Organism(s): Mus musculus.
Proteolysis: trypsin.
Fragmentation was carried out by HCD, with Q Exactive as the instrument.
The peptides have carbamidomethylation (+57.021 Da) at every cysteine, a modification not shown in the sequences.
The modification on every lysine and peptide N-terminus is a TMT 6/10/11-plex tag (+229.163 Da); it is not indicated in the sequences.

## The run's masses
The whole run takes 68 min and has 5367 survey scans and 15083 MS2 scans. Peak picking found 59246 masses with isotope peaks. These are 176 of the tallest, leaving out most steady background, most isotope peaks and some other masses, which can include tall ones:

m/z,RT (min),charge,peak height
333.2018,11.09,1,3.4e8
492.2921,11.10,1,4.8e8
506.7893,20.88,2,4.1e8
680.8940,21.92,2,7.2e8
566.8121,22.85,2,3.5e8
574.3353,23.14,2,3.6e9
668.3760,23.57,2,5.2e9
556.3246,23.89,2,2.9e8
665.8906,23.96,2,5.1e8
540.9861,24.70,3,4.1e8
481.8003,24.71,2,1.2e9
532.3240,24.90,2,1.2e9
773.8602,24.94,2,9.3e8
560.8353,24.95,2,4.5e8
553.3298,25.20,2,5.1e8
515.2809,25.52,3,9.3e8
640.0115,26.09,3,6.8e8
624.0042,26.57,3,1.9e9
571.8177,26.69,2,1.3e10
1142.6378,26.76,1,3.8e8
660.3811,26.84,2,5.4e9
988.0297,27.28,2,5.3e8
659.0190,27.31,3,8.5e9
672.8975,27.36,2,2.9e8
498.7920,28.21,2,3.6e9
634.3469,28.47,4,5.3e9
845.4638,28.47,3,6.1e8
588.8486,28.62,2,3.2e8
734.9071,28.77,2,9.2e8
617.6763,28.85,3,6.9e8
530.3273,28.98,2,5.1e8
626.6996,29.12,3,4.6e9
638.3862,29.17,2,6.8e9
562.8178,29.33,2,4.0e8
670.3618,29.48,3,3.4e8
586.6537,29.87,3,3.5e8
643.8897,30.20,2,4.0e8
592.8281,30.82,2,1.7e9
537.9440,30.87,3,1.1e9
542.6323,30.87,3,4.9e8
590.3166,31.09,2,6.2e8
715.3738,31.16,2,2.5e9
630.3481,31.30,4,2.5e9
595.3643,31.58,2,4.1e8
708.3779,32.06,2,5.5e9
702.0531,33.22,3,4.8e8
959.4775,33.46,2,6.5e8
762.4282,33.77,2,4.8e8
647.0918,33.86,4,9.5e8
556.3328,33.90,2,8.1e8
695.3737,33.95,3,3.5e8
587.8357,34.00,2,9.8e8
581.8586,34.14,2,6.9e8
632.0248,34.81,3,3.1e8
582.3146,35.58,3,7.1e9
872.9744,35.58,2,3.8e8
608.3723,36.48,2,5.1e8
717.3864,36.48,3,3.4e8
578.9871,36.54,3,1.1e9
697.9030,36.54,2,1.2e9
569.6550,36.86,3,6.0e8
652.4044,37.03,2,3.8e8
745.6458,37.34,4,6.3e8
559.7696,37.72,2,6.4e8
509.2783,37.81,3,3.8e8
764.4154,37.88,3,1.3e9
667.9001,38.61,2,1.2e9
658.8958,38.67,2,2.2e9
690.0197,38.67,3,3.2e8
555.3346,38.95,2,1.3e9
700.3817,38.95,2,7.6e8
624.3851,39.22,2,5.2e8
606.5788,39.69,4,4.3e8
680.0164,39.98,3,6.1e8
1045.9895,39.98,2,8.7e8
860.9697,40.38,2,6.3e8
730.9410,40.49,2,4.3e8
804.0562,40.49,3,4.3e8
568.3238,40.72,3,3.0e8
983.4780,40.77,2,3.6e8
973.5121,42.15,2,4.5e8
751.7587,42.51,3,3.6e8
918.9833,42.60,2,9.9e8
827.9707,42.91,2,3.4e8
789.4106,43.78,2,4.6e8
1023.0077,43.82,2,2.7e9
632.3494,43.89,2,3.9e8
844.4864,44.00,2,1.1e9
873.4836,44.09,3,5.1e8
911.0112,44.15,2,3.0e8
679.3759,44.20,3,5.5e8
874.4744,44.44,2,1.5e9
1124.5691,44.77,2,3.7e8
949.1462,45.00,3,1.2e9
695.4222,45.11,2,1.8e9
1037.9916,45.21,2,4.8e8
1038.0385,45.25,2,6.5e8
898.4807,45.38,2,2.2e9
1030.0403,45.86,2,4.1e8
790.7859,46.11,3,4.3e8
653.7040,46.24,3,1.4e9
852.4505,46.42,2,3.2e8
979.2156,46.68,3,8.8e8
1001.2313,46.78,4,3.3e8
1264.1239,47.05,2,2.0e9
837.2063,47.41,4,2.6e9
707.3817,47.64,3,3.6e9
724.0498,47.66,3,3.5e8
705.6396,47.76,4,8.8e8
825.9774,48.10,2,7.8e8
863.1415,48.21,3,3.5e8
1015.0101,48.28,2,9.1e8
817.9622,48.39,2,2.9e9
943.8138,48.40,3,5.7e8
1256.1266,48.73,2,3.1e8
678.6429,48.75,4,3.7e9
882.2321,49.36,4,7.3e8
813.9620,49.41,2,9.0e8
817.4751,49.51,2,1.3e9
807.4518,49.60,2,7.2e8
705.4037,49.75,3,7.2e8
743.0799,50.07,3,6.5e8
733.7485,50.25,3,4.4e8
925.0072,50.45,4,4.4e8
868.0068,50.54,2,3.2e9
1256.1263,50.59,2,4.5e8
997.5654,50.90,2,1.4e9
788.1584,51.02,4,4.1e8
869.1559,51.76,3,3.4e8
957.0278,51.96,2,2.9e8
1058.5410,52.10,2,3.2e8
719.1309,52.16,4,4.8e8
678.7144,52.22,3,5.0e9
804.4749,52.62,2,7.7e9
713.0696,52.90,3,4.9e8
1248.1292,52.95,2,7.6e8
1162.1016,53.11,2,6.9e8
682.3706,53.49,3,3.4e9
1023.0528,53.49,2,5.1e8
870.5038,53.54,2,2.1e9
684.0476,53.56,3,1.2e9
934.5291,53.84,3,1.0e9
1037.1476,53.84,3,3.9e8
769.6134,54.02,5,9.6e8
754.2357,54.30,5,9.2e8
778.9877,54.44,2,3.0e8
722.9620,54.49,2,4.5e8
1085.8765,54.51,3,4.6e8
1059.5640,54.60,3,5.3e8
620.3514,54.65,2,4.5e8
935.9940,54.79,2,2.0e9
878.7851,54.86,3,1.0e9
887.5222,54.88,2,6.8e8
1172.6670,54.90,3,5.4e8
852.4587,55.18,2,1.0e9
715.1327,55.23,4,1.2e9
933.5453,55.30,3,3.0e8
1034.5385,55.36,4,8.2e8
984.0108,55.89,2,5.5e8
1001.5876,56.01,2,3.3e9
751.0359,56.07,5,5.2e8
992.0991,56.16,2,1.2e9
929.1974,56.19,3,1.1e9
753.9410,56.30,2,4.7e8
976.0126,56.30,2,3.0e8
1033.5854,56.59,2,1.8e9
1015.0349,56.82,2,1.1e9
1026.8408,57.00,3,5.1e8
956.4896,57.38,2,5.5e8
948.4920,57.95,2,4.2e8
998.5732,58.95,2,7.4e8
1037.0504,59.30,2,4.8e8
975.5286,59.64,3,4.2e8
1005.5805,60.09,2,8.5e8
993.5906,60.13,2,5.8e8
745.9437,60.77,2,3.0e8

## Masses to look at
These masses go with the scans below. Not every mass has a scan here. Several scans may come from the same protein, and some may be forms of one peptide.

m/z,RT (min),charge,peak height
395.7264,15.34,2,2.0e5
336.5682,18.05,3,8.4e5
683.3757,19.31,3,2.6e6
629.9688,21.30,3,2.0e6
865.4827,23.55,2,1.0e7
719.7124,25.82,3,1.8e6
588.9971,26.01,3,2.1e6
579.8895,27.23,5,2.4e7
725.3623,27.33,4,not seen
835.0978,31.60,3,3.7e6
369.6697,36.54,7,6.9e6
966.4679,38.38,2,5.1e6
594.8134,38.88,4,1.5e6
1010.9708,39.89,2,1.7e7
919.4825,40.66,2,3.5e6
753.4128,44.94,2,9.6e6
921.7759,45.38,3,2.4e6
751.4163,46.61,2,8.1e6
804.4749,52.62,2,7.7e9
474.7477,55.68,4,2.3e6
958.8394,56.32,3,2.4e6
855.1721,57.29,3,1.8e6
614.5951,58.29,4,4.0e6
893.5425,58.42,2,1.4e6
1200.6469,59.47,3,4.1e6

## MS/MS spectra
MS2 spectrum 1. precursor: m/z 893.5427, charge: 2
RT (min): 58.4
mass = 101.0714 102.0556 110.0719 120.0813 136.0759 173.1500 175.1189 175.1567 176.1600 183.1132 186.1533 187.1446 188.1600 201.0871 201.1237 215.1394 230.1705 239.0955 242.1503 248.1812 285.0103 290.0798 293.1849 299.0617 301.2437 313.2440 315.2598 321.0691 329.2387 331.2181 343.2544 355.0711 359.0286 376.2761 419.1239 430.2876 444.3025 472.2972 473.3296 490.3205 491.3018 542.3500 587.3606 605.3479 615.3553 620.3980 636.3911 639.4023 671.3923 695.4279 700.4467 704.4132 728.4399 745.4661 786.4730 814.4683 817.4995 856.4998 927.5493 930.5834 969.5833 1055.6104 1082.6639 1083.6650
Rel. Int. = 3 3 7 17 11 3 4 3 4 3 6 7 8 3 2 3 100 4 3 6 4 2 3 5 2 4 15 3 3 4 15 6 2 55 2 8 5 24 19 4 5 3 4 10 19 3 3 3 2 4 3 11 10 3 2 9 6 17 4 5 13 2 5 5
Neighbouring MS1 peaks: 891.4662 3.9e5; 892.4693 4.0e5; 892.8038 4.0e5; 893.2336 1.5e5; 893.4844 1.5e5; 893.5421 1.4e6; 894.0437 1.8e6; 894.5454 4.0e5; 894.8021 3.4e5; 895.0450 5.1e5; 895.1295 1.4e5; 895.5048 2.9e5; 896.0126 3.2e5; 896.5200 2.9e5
Best match: IEE(me)LQLIVNDK (strong)
Ions assigned:
mz,ion
101.0714,immonium Q
102.0556,immonium E
230.1705,tag ion
242.1503,internal LQ
315.2598,a1
343.2544,b1
376.2761,y1
444.3025,a2
472.2972,b2
491.3018,y2
587.3606,a3
605.3479,y3
615.3553,b3
700.4467,a4
704.4132,y4
728.4399,b4
817.4995,y5
856.4998,b5
930.5834,y6
969.5833,b6
1082.6639,b7
1083.6650,b7 iso1

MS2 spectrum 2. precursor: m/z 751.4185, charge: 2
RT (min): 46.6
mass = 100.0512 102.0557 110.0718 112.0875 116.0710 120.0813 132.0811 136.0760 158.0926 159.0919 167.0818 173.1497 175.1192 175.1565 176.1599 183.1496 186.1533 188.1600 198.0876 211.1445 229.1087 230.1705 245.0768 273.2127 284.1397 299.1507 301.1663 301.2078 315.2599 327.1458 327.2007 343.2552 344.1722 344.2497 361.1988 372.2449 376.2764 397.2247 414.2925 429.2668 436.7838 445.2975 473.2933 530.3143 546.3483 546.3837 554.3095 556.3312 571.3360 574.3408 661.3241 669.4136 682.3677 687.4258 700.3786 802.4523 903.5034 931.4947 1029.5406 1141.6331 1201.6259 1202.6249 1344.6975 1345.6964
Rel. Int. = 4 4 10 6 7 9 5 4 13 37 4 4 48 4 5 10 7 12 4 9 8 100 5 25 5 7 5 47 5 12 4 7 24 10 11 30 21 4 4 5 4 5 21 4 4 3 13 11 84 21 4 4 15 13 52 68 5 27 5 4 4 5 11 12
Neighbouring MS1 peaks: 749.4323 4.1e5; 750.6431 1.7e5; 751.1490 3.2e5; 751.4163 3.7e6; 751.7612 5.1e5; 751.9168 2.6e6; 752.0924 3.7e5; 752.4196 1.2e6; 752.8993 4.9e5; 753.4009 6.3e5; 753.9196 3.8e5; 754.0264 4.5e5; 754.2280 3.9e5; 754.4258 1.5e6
Best match: AATTLDEPIWR (very strong)
Ions assigned:
mz,ion
102.0557,immonium E
112.0875,immonium R-NH3
158.0926,y1-NH3
159.0919,immonium W
175.1192,y1
183.1496,internal PI-CO
211.1445,internal PI
230.1705,tag ion
245.0768,internal DE
273.2127,a1
301.2078,b1
344.1722,y2-NH3
344.2497,a2
361.1988,y2
372.2449,b2
397.2247,internal PIW
445.2975,a3
473.2933,b3
546.3483,a4
554.3095,y4-NH3
556.3312,b4-H2O
571.3360,y4
574.3408,b4
669.4136,b5-H2O
682.3677,y5-H2O
687.4258,b5
700.3786,y5
802.4523,b6
903.5034,a7
931.4947,b7
1029.5406,y8
1141.6331,b9
1201.6259,y10
1202.6249,y10 iso1

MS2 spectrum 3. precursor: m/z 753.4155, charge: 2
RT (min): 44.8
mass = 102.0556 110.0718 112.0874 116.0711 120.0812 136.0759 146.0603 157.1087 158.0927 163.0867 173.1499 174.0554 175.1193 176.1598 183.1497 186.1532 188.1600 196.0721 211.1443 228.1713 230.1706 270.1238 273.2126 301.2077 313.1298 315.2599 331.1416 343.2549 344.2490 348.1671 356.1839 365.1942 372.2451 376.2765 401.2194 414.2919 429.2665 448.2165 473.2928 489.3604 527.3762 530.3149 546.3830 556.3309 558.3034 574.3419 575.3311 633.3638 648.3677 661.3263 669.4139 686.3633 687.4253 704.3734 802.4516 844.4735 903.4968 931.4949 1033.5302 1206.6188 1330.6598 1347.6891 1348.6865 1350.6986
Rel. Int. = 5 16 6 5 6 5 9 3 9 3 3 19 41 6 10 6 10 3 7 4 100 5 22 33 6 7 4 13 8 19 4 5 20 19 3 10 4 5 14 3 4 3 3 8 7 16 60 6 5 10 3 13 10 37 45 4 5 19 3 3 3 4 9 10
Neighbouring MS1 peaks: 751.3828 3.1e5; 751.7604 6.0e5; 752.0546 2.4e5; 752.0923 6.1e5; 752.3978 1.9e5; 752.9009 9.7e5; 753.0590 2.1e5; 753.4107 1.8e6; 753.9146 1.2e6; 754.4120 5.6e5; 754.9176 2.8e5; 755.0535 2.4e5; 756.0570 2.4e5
Against scan 2, the neutral mass is about 3.99 Da heavier. The peaks in common include scan 2's b1, b2, b3, b4, b5, b6, b7 and y1. Shifted by that mass: that scan's y2 to 365.1942, y4 to 575.3311, y5 to 704.3734, y8 to 1033.5302.
Best match: AATTLDEPIW(kyn)R (strong)
Ions assigned:
mz,ion
102.0556,immonium E
112.0874,immonium R-NH3
157.1087,y1-H2O
158.0927,y1-NH3
175.1193,y1
183.1497,internal PI-CO
211.1443,internal PI
230.1706,tag ion
273.2126,a1
301.2077,b1
344.2490,a2
348.1671,y2-NH3
365.1942,y2
372.2451,b2
401.2194,internal PIW(kyn)
473.2928,b3
556.3309,b4-H2O
558.3034,y4-NH3
574.3419,b4
575.3311,y4
669.4139,b5-H2O
686.3633,y5-H2O
687.4253,b5
704.3734,y5
802.4516,b6
903.4968,a7
931.4949,b7
1033.5302,y8

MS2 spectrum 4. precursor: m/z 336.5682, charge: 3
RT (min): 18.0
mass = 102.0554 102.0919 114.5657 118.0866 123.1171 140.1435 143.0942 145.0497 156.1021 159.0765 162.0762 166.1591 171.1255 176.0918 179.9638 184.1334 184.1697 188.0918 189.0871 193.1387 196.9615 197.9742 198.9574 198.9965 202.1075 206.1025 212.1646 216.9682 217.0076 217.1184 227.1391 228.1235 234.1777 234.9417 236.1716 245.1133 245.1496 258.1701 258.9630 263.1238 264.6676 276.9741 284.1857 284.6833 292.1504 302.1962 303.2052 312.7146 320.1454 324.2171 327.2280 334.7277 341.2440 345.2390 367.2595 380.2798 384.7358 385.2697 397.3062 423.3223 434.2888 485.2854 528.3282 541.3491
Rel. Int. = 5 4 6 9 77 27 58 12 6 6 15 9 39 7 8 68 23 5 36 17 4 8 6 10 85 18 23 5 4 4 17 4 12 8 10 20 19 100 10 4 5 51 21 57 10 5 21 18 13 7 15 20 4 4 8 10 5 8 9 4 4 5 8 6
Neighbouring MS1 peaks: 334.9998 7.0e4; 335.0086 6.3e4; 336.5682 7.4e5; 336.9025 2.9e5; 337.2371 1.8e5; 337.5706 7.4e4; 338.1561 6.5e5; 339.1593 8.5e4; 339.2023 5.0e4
Best match: no peptide assigned

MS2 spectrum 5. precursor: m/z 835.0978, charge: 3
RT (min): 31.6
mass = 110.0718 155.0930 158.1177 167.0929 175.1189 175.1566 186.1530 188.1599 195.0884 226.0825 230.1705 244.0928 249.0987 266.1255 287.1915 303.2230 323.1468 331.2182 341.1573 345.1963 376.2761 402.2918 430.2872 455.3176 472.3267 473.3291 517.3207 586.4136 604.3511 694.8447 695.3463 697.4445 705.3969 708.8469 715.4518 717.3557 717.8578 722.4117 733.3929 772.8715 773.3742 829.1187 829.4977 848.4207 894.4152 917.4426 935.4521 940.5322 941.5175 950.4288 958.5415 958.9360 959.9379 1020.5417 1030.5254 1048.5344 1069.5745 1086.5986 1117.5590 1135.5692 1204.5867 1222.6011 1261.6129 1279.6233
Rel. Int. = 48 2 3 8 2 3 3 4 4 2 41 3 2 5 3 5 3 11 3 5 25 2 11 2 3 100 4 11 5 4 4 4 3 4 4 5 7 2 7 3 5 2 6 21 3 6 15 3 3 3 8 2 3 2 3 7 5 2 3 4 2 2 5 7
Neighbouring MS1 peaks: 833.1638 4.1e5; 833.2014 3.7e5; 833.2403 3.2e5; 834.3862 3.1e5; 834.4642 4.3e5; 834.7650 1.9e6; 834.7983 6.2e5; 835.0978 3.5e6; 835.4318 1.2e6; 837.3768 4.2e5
Best match: TVSSEDSLSSGHQENELPK selected as M+1 (very strong)
Ions assigned:
mz,ion
110.0718,immonium H
167.0929,internal GH-CO
195.0884,internal GH
226.0825,internal EN-H2O
230.1705,tag ion
244.0928,internal EN
266.1255,internal HQ
303.2230,a1
323.1468,internal GHQ
331.2182,b1
376.2761,y1
402.2918,a2
430.2872,b2
455.3176,y2-H2O
473.3291,y2
517.3207,b3
586.4136,y3
604.3511,b4
697.4445,y4-H2O
705.3969,a5
708.8469,b12++
715.4518,y4
733.3929,b5
772.8715,b13++
773.3742,b13++ iso1
829.4977,y5
848.4207,b6
894.4152,b15++
917.4426,b7-H2O
935.4521,b7
940.5322,y6-H2O
941.5175,y6-NH3
950.4288,b16-NH3++
958.5415,y6
958.9360,b16++
1020.5417,a8
1030.5254,b8-H2O
1048.5344,b8
1069.5745,y7-NH3
1086.5986,y7
1117.5590,b9-H2O
1135.5692,b9
1204.5867,b10-H2O
1222.6011,b10
1261.6129,b11-H2O
1279.6233,b11

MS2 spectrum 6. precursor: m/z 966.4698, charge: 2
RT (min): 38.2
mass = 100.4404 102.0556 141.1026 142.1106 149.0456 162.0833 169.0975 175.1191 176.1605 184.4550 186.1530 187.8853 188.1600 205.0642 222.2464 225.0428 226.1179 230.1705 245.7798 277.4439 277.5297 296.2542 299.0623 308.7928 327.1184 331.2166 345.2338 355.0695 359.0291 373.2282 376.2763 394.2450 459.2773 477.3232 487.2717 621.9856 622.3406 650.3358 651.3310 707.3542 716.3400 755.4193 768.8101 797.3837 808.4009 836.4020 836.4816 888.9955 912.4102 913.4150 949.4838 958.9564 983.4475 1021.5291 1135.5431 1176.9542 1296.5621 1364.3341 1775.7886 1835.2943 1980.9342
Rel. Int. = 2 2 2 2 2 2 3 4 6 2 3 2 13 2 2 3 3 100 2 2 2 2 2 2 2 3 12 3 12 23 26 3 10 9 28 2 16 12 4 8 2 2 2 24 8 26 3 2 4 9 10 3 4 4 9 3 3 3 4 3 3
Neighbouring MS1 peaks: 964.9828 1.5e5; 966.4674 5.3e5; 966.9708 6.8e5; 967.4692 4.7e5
Best match: E(me)NYGELADCCTK (strong)
Ions assigned:
mz,ion
102.0556,immonium E
230.1705,tag ion
345.2338,a1
373.2282,b1
376.2763,y1
459.2773,a2
477.3232,y2
487.2717,b2
622.3406,a3
650.3358,b3
707.3542,b4
797.3837,y4
808.4009,a5
836.4020,b5
912.4102,y5
949.4838,b6
983.4475,y6
1135.5431,b8

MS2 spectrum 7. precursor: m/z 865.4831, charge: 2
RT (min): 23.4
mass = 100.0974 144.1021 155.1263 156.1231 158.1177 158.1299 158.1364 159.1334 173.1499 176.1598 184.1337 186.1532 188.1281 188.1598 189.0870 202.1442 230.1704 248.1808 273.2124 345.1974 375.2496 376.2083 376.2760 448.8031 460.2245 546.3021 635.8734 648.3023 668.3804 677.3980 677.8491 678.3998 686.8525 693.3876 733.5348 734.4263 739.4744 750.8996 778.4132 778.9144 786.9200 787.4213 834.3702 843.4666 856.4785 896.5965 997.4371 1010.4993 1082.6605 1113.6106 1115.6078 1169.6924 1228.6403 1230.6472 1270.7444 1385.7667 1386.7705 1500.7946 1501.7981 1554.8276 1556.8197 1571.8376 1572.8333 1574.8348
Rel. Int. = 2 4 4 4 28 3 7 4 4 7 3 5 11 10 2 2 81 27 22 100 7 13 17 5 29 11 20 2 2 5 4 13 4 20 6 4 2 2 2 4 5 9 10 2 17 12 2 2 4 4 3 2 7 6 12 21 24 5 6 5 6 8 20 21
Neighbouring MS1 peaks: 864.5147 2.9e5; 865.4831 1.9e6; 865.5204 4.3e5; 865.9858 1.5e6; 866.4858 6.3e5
Best match: N(deam)DTSGEYKK (very strong)
Ions assigned:
mz,ion
230.1704,tag ion
345.1974,b1
376.2760,y1
460.2245,b2
635.8734,y7++
648.3023,b4
677.8491,b8++
693.3876,y8++
733.5348,y2
834.3702,b6
856.4785,prec-H2O++
896.5965,y3
997.4371,b7
1082.6605,y5
1169.6924,y6
1270.7444,y7
1385.7667,y8
1386.7705,y8 iso1

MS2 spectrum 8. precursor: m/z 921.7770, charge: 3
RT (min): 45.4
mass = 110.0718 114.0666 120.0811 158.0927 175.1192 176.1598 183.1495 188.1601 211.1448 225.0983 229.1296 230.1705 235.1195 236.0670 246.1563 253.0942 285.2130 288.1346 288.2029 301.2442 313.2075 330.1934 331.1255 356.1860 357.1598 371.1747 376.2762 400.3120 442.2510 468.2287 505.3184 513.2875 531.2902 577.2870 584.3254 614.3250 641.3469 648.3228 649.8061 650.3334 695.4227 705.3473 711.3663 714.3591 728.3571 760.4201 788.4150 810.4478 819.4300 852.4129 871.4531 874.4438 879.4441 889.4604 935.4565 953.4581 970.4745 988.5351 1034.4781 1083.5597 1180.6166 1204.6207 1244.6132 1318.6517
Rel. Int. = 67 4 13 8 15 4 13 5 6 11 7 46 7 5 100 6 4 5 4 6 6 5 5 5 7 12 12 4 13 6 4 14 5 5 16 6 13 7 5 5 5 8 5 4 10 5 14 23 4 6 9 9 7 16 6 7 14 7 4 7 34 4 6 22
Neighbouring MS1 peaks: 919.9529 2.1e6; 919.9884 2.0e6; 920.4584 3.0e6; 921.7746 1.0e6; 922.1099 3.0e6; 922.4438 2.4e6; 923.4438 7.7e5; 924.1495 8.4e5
Best match: M(ox)EAAGFTVSGADHPICPVM(ox)LGDAR (strong)
Ions assigned:
mz,ion
110.0718,immonium H
120.0811,immonium F
158.0927,y1-NH3
175.1192,y1
229.1296,y2-NH3
230.1705,tag ion
246.1563,y2
331.1255,internal SGAD
357.1598,internal CPV
371.1747,internal PIC
442.2510,b2-CH4SO
468.2287,internal PICP
513.2875,b3-CH4SO
531.2902,y5
577.2870,b3
584.3254,b4-CH4SO
614.3250,y6-CH4SO
641.3469,b5-CH4SO
648.3228,b4
705.3473,b5
788.4150,b6-CH4SO
810.4478,y8-CH4SO
852.4129,b6
874.4438,y8
889.4604,b7-CH4SO
935.4565,b7-H2O
953.4581,b7
970.4745,y9-CH4SO
988.5351,b8-CH4SO
1034.4781,y9
1083.5597,y10-CH4SO
1180.6166,y11-CH4SO
1244.6132,y11
1318.6517,b12-CH4SO

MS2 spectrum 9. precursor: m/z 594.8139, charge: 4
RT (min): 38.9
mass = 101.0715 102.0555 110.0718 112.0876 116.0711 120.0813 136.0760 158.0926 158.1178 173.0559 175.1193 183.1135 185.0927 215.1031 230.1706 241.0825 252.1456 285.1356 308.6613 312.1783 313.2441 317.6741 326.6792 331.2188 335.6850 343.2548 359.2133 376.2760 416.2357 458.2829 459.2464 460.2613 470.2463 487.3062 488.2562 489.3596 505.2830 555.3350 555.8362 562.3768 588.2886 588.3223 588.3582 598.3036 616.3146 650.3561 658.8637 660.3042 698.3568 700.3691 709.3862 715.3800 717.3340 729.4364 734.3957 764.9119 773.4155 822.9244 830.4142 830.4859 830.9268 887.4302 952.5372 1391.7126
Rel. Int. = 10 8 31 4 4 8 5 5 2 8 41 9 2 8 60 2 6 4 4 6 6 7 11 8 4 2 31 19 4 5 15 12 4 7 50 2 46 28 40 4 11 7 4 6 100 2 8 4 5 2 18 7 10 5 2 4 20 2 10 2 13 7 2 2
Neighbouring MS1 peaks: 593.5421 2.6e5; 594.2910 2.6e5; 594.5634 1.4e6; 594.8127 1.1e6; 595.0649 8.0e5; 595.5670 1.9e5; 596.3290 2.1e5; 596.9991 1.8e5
Best match: EEQVDGATEKLEEFHR selected as M+1 (very strong)
Ions assigned:
mz,ion
101.0715,immonium Q
102.0555,immonium E
110.0718,immonium H
112.0876,immonium R-NH3
120.0813,immonium F
158.0926,y1-NH3
173.0559,internal DG
175.1193,y1
215.1031,internal VD
230.1706,tag ion
285.1356,internal FH
312.1783,y2
331.2188,a1
359.2133,b1
459.2464,y3
460.2613,a2
470.2463,b2-H2O
487.3062,internal EK
488.2562,b2
588.2886,y4
588.3223,a3
588.3582,internal TEK
598.3036,b3-H2O
616.3146,b3
650.3561,y8-NH3++
658.8637,y8++
698.3568,b4-NH3
709.3862,y9++
715.3800,b4
717.3340,y5
729.4364,internal EKLE
773.4155,b10++
830.4142,b5
830.9268,y12++
887.4302,b6

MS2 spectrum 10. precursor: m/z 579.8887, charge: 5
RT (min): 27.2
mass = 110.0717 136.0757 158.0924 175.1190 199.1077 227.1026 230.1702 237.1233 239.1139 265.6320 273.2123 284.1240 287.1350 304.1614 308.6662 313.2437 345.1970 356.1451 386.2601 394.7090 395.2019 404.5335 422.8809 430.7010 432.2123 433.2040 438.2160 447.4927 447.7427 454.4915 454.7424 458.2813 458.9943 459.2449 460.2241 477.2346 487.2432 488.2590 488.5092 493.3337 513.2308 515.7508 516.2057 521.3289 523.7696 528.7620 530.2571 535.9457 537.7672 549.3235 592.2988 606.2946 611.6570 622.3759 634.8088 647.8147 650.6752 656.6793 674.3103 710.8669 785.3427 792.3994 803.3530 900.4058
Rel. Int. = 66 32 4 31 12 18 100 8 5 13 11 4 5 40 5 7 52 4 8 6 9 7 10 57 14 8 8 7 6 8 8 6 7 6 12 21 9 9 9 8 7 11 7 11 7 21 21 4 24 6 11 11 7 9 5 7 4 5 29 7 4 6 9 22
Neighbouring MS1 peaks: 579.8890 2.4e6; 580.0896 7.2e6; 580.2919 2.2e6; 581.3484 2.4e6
Best match: DDREDITHTYKYPEGSPEER (very strong)
Ions assigned:
mz,ion
110.0717,immonium H
136.0757,immonium Y
158.0924,y1-NH3
175.1190,y1
199.1077,internal PE-CO
227.1026,internal PE
230.1702,tag ion
239.1139,internal TH
265.6320,y4++
284.1240,internal PEG
287.1350,y2-NH3
304.1614,y2
308.6662,b3++
345.1970,b1
356.1451,internal PEE
404.5335,b8+++
430.7010,b5++
433.2040,y3
438.2160,b9+++
460.2241,b2
487.2432,b6++
493.3337,internal YK-CO
513.2308,y4-NH3
516.2057,internal DRED
521.3289,internal YK
528.7620,b7-H2O++
530.2571,y4
537.7672,b7++
606.2946,b8++
611.6570,b11+++
622.3759,internal TYK
647.8147,b9-H2O++
674.3103,y6
710.8669,y10++
785.3427,y7-H2O
792.3994,y11++
803.3530,y7
900.4058,y8

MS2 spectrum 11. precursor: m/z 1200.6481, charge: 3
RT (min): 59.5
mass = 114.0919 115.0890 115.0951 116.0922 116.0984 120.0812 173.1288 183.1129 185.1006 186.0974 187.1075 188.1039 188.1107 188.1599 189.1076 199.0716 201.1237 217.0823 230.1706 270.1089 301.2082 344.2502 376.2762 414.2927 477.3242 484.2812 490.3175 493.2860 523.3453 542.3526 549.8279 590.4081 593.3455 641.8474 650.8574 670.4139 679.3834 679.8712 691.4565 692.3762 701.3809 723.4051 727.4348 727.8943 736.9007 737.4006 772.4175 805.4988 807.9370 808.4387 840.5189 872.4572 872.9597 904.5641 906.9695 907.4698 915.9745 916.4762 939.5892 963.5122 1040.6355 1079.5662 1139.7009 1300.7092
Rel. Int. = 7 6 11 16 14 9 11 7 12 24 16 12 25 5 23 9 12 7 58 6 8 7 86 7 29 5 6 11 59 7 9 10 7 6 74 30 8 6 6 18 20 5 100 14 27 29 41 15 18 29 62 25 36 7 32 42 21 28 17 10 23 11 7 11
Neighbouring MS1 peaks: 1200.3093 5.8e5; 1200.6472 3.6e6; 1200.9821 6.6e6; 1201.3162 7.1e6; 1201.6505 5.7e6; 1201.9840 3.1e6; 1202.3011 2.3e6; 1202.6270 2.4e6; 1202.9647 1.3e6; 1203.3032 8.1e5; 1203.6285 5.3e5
Best match: RTGPAATTLSDTAAAESLVDSSEVTVIGFFK (very strong)
Ions assigned:
mz,ion
120.0812,immonium F
173.1288,internal LS-CO
183.1129,internal LS-H2O
199.0716,internal DT-H2O
201.1237,internal LS
217.0823,internal DT
230.1706,tag ion
376.2762,y1
484.2812,b8-H2O++
493.2860,b8++
523.3453,y2
549.8279,b9++
593.3455,b10++
641.8474,b11-H2O++
650.8574,b11++
670.4139,y3
692.3762,b12-H2O++
701.3809,b12++
727.4348,y4
727.8943,b13-H2O++
736.9007,b13++
737.4006,b13++ iso1
772.4175,b14++
807.9370,b15++
808.4387,b15++ iso1
840.5189,y5
872.4572,b16++
872.9597,b16++ iso1
906.9695,b17-H2O++
907.4698,b17-NH3++
915.9745,b17++
916.4762,b17++ iso1
939.5892,y6
963.5122,b18-H2O++
1040.6355,y7
1079.5662,b20++
1139.7009,y8
1300.7092,b11

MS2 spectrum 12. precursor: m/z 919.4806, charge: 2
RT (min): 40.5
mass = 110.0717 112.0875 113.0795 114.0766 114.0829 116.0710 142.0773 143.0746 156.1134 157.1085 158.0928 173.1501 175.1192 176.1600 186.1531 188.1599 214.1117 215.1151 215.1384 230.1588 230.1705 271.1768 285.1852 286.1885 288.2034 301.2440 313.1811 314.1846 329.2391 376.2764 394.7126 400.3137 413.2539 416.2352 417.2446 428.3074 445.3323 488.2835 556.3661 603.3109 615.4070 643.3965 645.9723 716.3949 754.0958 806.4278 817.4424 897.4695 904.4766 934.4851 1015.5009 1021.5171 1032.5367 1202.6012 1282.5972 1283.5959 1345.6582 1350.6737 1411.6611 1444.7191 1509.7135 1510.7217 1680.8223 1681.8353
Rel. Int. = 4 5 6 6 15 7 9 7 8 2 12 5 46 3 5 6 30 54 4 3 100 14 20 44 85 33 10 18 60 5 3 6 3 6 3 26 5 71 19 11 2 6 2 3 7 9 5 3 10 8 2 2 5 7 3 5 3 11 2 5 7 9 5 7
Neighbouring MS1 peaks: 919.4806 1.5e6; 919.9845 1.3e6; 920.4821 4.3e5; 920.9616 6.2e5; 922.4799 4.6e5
Best match: none found

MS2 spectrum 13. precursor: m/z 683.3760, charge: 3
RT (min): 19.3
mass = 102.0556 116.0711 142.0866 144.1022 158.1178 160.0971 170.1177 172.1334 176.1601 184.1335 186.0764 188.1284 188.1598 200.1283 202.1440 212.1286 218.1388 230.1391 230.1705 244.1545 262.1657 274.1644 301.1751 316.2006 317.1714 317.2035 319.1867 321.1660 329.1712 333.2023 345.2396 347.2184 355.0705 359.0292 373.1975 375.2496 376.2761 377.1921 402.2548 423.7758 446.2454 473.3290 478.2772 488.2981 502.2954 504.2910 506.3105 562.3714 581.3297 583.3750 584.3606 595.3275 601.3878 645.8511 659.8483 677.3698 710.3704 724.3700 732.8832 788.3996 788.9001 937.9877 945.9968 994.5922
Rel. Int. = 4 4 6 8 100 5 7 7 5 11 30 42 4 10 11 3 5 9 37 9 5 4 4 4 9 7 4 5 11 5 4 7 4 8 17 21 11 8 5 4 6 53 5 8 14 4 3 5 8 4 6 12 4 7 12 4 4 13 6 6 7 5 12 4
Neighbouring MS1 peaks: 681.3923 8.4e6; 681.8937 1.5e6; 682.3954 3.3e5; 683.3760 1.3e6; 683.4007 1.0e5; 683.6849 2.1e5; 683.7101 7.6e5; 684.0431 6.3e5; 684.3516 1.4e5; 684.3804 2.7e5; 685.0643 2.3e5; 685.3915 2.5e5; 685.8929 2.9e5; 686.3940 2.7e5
Best match: SEKAEGEEEQPK (very strong)
Ions assigned:
mz,ion
102.0556,immonium E
230.1705,tag ion
317.2035,b1
376.2761,y1
402.2548,b3++
446.2454,b2
473.3290,y2
502.2954,b5++
583.3750,y3-H2O
584.3606,y3-NH3
595.3275,b7++
601.3878,y3
659.8483,b8++
677.3698,prec-H2O+++
724.3700,b9++
788.3996,b10++
788.9001,b10++ iso1

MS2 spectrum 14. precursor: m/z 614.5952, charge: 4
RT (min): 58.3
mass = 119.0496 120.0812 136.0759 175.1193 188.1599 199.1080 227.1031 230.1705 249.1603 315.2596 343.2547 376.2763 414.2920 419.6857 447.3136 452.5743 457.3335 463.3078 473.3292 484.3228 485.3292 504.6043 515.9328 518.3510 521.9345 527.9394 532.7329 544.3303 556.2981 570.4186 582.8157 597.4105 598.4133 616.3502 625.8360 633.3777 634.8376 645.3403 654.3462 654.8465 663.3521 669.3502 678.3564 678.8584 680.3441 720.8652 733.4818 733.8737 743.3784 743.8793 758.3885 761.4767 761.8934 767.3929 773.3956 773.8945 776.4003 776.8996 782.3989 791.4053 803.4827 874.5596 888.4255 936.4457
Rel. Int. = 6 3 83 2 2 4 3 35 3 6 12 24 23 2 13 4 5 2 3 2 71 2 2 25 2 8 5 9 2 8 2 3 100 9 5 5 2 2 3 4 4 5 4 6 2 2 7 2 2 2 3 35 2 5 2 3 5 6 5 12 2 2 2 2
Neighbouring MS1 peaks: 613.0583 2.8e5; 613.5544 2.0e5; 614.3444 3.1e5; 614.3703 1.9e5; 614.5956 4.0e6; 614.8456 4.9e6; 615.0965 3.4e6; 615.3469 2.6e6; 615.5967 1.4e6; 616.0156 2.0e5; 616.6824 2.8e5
Best match: unassigned

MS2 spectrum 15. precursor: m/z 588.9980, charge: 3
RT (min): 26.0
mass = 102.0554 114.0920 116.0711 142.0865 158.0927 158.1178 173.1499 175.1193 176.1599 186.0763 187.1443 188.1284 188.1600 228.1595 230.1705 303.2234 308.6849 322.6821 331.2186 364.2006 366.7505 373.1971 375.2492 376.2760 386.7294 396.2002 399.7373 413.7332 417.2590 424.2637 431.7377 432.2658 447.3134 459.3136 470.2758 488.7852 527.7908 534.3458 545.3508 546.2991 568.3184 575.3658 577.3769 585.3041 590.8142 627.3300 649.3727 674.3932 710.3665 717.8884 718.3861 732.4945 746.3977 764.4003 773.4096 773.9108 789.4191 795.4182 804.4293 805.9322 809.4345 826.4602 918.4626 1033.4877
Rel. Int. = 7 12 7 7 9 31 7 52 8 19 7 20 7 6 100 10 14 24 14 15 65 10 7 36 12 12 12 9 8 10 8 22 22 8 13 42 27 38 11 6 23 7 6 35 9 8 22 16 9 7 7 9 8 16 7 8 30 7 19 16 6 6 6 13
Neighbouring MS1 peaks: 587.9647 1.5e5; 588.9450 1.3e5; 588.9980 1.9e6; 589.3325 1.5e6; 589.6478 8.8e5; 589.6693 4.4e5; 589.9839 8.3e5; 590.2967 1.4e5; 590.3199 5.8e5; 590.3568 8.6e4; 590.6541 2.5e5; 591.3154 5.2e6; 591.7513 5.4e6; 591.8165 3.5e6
Best match: TTIEDEDTKVR (very strong)
Ions assigned:
mz,ion
102.0554,immonium E
158.0927,y1-NH3
175.1193,y1
230.1705,tag ion
303.2234,a1
331.2186,b1
366.7505,y4++
424.2637,y5++
432.2658,b2
488.7852,y6++
545.3508,b3
546.2991,y7++
674.3932,b4
717.8884,y10++
718.3861,y10++ iso1
732.4945,y4
746.3977,b9++
789.4191,b5
918.4626,b6
1033.4877,b7

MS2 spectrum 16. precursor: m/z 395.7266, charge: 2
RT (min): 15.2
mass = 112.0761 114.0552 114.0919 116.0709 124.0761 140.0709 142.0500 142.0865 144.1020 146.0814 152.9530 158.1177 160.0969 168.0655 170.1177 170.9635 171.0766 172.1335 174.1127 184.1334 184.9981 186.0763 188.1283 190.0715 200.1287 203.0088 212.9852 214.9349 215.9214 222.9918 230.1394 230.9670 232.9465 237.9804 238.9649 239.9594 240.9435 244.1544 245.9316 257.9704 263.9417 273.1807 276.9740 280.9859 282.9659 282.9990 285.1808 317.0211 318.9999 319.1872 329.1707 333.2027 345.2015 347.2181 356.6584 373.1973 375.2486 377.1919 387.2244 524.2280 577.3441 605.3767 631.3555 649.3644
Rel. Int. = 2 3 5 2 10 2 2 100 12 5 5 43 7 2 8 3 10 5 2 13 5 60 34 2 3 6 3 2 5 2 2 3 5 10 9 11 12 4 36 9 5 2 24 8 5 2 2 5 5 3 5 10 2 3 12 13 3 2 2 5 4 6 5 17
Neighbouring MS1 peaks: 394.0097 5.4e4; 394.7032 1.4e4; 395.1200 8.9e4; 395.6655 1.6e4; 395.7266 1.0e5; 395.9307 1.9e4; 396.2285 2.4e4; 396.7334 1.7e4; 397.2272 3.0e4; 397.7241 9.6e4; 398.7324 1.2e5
Best match: unidentified

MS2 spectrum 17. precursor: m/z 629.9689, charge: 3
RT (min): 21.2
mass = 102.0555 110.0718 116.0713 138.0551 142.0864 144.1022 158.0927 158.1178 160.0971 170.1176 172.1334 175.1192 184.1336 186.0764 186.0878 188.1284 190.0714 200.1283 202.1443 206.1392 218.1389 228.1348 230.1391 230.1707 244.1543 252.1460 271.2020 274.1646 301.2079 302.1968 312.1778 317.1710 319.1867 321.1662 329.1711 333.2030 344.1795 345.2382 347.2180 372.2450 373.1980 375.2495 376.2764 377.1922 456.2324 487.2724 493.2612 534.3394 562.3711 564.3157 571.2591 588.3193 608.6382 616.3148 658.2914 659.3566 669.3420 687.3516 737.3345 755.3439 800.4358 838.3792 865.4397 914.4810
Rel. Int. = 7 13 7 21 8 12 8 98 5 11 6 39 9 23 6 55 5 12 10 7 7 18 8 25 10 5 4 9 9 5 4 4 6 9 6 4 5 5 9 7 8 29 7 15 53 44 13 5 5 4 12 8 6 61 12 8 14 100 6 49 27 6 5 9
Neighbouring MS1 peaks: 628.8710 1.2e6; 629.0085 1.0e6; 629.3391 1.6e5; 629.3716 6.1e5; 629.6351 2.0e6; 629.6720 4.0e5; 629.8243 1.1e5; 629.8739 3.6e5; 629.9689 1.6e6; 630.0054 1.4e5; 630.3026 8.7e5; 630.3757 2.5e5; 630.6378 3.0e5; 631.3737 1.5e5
Best match: AADEALNAM(ox)PSN(deam)GSHR selected as M+1 (strong)
Ions assigned:
mz,ion
102.0555,immonium E
110.0718,immonium H
158.0927,y1-NH3
175.1192,y1
186.0878,internal NA
228.1348,internal LN
230.1707,tag ion
301.2079,b1
312.1778,y2
372.2450,b2
456.2324,y4
487.2724,b3
571.2591,y5
588.3193,a4
616.3148,b4
658.2914,y6
659.3566,a5
669.3420,b5-H2O
687.3516,b5
737.3345,y7-H2O
755.3439,y7
800.4358,b6
838.3792,y8-CH4SO
914.4810,b7

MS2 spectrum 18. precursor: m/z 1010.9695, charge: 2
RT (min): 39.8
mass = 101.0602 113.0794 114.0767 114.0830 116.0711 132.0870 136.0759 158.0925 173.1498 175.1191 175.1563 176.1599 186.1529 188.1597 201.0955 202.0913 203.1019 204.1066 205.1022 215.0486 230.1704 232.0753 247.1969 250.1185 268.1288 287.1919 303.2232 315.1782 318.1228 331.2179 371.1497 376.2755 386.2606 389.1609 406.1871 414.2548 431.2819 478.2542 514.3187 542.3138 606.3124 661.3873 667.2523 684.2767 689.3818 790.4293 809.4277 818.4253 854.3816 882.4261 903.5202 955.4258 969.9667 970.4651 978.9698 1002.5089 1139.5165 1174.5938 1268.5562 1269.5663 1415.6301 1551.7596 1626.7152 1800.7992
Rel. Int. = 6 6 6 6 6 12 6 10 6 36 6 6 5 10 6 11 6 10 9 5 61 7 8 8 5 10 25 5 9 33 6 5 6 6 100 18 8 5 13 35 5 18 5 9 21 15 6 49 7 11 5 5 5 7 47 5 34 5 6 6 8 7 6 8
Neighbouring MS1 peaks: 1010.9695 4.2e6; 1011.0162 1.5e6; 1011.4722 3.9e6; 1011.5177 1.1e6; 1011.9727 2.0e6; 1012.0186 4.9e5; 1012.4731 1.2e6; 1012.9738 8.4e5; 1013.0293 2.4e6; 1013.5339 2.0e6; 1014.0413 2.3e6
Best match: TM(ox)QFEPSTAVYDACR (very strong)
Ions assigned:
mz,ion
136.0759,immonium Y
158.0925,y1-NH3
175.1191,y1
230.1704,tag ion
303.2232,a1
318.1228,y2-NH3
331.2179,b1
389.1609,y3-NH3
406.1871,y3
414.2548,b2-CH4SO
478.2542,b2
542.3138,b3-CH4SO
606.3124,b3
667.2523,y5-NH3
684.2767,y5
689.3818,b4-CH4SO
818.4253,b5-CH4SO
854.3816,y7
882.4261,b5
955.4258,y8
978.9698,prec-CH4SO++
1002.5089,b7-CH4SO
1139.5165,y10
1174.5938,b9-CH4SO
1268.5562,y11
1269.5663,y11 iso1
1415.6301,y12
1551.7596,b12-CH4SO
1626.7152,y14-CH4SO

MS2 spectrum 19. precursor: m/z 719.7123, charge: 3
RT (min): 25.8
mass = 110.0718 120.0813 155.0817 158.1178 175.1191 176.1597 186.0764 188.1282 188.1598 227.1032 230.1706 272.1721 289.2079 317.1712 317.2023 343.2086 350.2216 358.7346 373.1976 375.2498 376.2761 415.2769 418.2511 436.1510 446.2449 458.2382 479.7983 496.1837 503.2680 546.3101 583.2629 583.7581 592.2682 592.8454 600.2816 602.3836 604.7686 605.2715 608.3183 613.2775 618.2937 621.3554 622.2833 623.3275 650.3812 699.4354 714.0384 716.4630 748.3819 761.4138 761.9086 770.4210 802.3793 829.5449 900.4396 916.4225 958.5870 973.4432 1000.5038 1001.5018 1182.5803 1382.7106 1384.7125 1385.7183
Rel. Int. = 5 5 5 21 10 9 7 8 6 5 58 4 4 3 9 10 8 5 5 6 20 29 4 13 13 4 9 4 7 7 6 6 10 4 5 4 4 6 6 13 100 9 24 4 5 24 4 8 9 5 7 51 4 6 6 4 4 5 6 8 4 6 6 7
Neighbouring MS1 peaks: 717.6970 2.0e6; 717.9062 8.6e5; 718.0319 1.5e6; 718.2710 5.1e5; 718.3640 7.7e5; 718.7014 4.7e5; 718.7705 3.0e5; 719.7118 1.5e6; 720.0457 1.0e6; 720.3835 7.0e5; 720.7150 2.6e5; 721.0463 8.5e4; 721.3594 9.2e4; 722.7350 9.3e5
Best match: SEGDPSNGPEELPSRK (very strong)
Ions assigned:
mz,ion
155.0817,internal GP
227.1032,internal PE
230.1706,tag ion
289.2079,a1
317.2023,b1
350.2216,y4-NH3++
358.7346,y4++
376.2761,y1
415.2769,y5++
418.2511,a2
446.2449,b2
479.7983,y6++
503.2680,b3
592.8454,y8++
600.2816,b4-H2O
602.3836,y3-NH3
618.2937,b4
621.3554,y9++
699.4354,y4-NH3
714.0384,prec-NH3+++
716.4630,y4
761.4138,y12-H2O++
761.9086,y12-NH3++
770.4210,y12++
802.3793,b6
829.5449,y5
916.4225,b7
958.5870,y6
973.4432,b8

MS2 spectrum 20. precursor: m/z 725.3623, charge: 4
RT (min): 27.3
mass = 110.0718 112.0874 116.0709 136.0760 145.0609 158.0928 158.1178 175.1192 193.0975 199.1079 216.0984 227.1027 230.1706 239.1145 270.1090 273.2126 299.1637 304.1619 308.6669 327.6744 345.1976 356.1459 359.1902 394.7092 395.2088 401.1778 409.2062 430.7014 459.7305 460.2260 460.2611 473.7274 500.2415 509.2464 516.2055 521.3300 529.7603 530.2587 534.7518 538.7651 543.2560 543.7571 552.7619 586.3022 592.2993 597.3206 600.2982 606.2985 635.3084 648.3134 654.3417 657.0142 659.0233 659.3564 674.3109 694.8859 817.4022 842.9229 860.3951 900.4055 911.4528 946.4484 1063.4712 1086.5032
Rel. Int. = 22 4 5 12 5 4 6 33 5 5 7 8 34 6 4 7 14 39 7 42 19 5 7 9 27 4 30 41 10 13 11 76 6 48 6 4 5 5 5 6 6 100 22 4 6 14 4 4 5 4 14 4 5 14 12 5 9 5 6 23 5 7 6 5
Best match: DDREDITHTYKYPEGSPEER selected as M+3 (very strong)
Ions assigned:
mz,ion
110.0718,immonium H
112.0874,immonium R-NH3
136.0760,immonium Y
158.0928,y1-NH3
175.1192,y1
230.1706,tag ion
304.1619,y2
308.6669,b3++
345.1976,b1
356.1459,internal PEE
401.1778,internal DRE
430.7014,b5++
460.2260,b2
516.2055,internal DRED
530.2587,y4
606.2985,b8++
648.3134,b9-NH3++
674.3109,y6
842.9229,y12++
860.3951,b5
900.4055,y8
911.4528,y13++
1063.4712,y9

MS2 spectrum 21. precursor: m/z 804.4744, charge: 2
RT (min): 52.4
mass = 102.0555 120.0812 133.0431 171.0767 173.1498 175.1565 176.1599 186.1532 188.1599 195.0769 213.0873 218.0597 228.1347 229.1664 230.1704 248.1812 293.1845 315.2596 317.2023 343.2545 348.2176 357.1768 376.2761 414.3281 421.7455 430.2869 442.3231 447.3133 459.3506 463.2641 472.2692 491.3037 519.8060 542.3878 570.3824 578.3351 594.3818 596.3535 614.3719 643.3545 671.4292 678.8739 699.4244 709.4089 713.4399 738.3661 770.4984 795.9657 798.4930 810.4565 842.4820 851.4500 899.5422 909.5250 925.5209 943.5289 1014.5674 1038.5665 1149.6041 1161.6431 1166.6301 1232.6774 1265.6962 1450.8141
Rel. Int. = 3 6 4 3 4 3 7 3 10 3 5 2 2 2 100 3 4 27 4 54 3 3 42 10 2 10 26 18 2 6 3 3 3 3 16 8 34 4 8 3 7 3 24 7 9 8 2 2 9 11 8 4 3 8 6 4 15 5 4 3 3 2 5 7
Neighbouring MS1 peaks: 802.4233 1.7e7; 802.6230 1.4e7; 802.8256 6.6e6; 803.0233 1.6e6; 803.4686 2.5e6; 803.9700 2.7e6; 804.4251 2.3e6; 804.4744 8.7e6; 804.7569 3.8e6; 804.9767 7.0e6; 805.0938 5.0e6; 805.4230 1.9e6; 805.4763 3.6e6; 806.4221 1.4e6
Best match: LVQEVTDFAK (very strong)
Ions assigned:
mz,ion
102.0555,immonium E
120.0812,immonium F
228.1347,internal VQ
230.1704,tag ion
315.2596,a1
343.2545,b1
357.1768,internal VQE
376.2761,y1
414.3281,a2
430.2869,y2-NH3
442.3231,b2
447.3133,y2
542.3878,a3
570.3824,b3
594.3818,y3
671.4292,a4
699.4244,b4
709.4089,y4
770.4984,a5
795.9657,prec-NH3++
798.4930,b5
810.4565,y5
899.5422,b6
909.5250,y6
1014.5674,b7
1038.5665,y7
1149.6041,y8-NH3
1161.6431,b8
1166.6301,y8
1232.6774,b9
1265.6962,y9

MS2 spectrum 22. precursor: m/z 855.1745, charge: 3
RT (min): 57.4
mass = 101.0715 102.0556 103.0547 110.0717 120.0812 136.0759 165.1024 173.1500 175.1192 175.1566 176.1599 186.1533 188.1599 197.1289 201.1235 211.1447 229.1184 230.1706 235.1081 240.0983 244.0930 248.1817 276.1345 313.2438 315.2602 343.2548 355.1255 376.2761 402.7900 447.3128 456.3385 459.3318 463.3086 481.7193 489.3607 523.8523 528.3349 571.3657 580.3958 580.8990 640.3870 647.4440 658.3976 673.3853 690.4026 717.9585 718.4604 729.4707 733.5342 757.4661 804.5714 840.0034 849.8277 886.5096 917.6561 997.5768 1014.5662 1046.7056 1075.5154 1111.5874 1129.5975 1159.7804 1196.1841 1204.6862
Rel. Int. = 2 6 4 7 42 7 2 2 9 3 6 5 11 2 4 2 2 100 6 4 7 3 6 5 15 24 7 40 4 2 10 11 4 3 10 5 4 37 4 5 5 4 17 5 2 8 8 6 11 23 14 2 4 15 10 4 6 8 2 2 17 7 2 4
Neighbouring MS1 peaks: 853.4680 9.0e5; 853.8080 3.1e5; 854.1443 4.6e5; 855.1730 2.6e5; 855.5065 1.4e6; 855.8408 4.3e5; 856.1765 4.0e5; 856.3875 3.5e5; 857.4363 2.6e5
Best match: LLDSVEQDFQLEIAKK (very strong)
Ions assigned:
mz,ion
101.0715,immonium Q
102.0556,immonium E
120.0812,immonium F
201.1235,internal LD-CO
229.1184,internal LD
230.1706,tag ion
244.0930,internal QD
276.1345,internal FQ
315.2602,a1
343.2548,b1
376.2761,y1
402.7900,y3++
456.3385,b2
459.3318,y4++
523.8523,y5++
571.3657,b3
580.3958,y6++
580.8990,y6++ iso1
640.3870,b4-H2O
658.3976,b4
717.9585,y8++
718.4604,y8++ iso1
729.4707,a5
733.5342,y2
757.4661,b5
804.5714,y3
886.5096,b6
917.6561,y4
1014.5662,b7
1046.7056,y5
1111.5874,b8-H2O
1129.5975,b8
1159.7804,y6

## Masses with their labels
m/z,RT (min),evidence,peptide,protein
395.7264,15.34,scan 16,not assigned,-
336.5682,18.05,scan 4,not assigned,-
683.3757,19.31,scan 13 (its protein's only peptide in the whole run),SEKAEGEEEQPK,Rp2 (rests on one peptide)
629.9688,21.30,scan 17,AADEALNAM(ox)PSN(deam)GSHR selected as M+1,Stim1
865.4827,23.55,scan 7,N(deam)DTSGEYKK,Anxa6
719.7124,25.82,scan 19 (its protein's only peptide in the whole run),SEGDPSNGPEELPSRK,Rftn1 (rests on one peptide)
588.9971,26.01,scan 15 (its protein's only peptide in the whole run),TTIEDEDTKVR,Camk2a (or a close relative) (rests on one peptide)
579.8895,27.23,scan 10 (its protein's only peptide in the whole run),DDREDITHTYKYPEGSPEER,Tgm2 (rests on one peptide)
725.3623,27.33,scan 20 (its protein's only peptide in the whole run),DDREDITHTYKYPEGSPEER selected as M+3,Tgm2 (rests on one peptide)
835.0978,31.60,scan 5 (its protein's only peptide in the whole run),TVSSEDSLSSGHQENELPK selected as M+1,CEFIP (rests on one peptide)
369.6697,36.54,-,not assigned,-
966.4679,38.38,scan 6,E(me)NYGELADCCTK,Alb
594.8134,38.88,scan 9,EEQVDGATEKLEEFHR selected as M+1,Dst
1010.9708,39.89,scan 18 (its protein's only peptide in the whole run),TM(ox)QFEPSTAVYDACR,Tln2 (rests on one peptide)
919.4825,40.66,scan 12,not assigned,-
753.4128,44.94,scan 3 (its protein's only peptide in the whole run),AATTLDEPIW(kyn)R,Synpo2l (rests on one peptide)
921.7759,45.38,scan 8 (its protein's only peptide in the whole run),M(ox)EAAGFTVSGADHPICPVM(ox)LGDAR,Gcat (rests on one peptide)
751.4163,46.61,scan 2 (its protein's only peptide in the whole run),AATTLDEPIWR,Synpo2l (rests on one peptide)
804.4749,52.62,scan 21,LVQEVTDFAK,Alb
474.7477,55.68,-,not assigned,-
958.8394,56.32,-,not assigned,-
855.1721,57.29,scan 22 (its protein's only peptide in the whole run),LLDSVEQDFQLEIAKK,Twf2 (rests on one peptide)
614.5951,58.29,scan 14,not assigned,-
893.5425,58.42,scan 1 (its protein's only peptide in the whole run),IEE(me)LQLIVNDK,Psmc5 (rests on one peptide)
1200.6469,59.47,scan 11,RTGPAATTLSDTAAAESLVDSSEVTVIGFFK,P4hb

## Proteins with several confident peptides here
- Scans 6 and 21: 2 peptides of Albumin (Alb, P07724). These scans cover residues 66-75 and 106-117 of its 608 residues.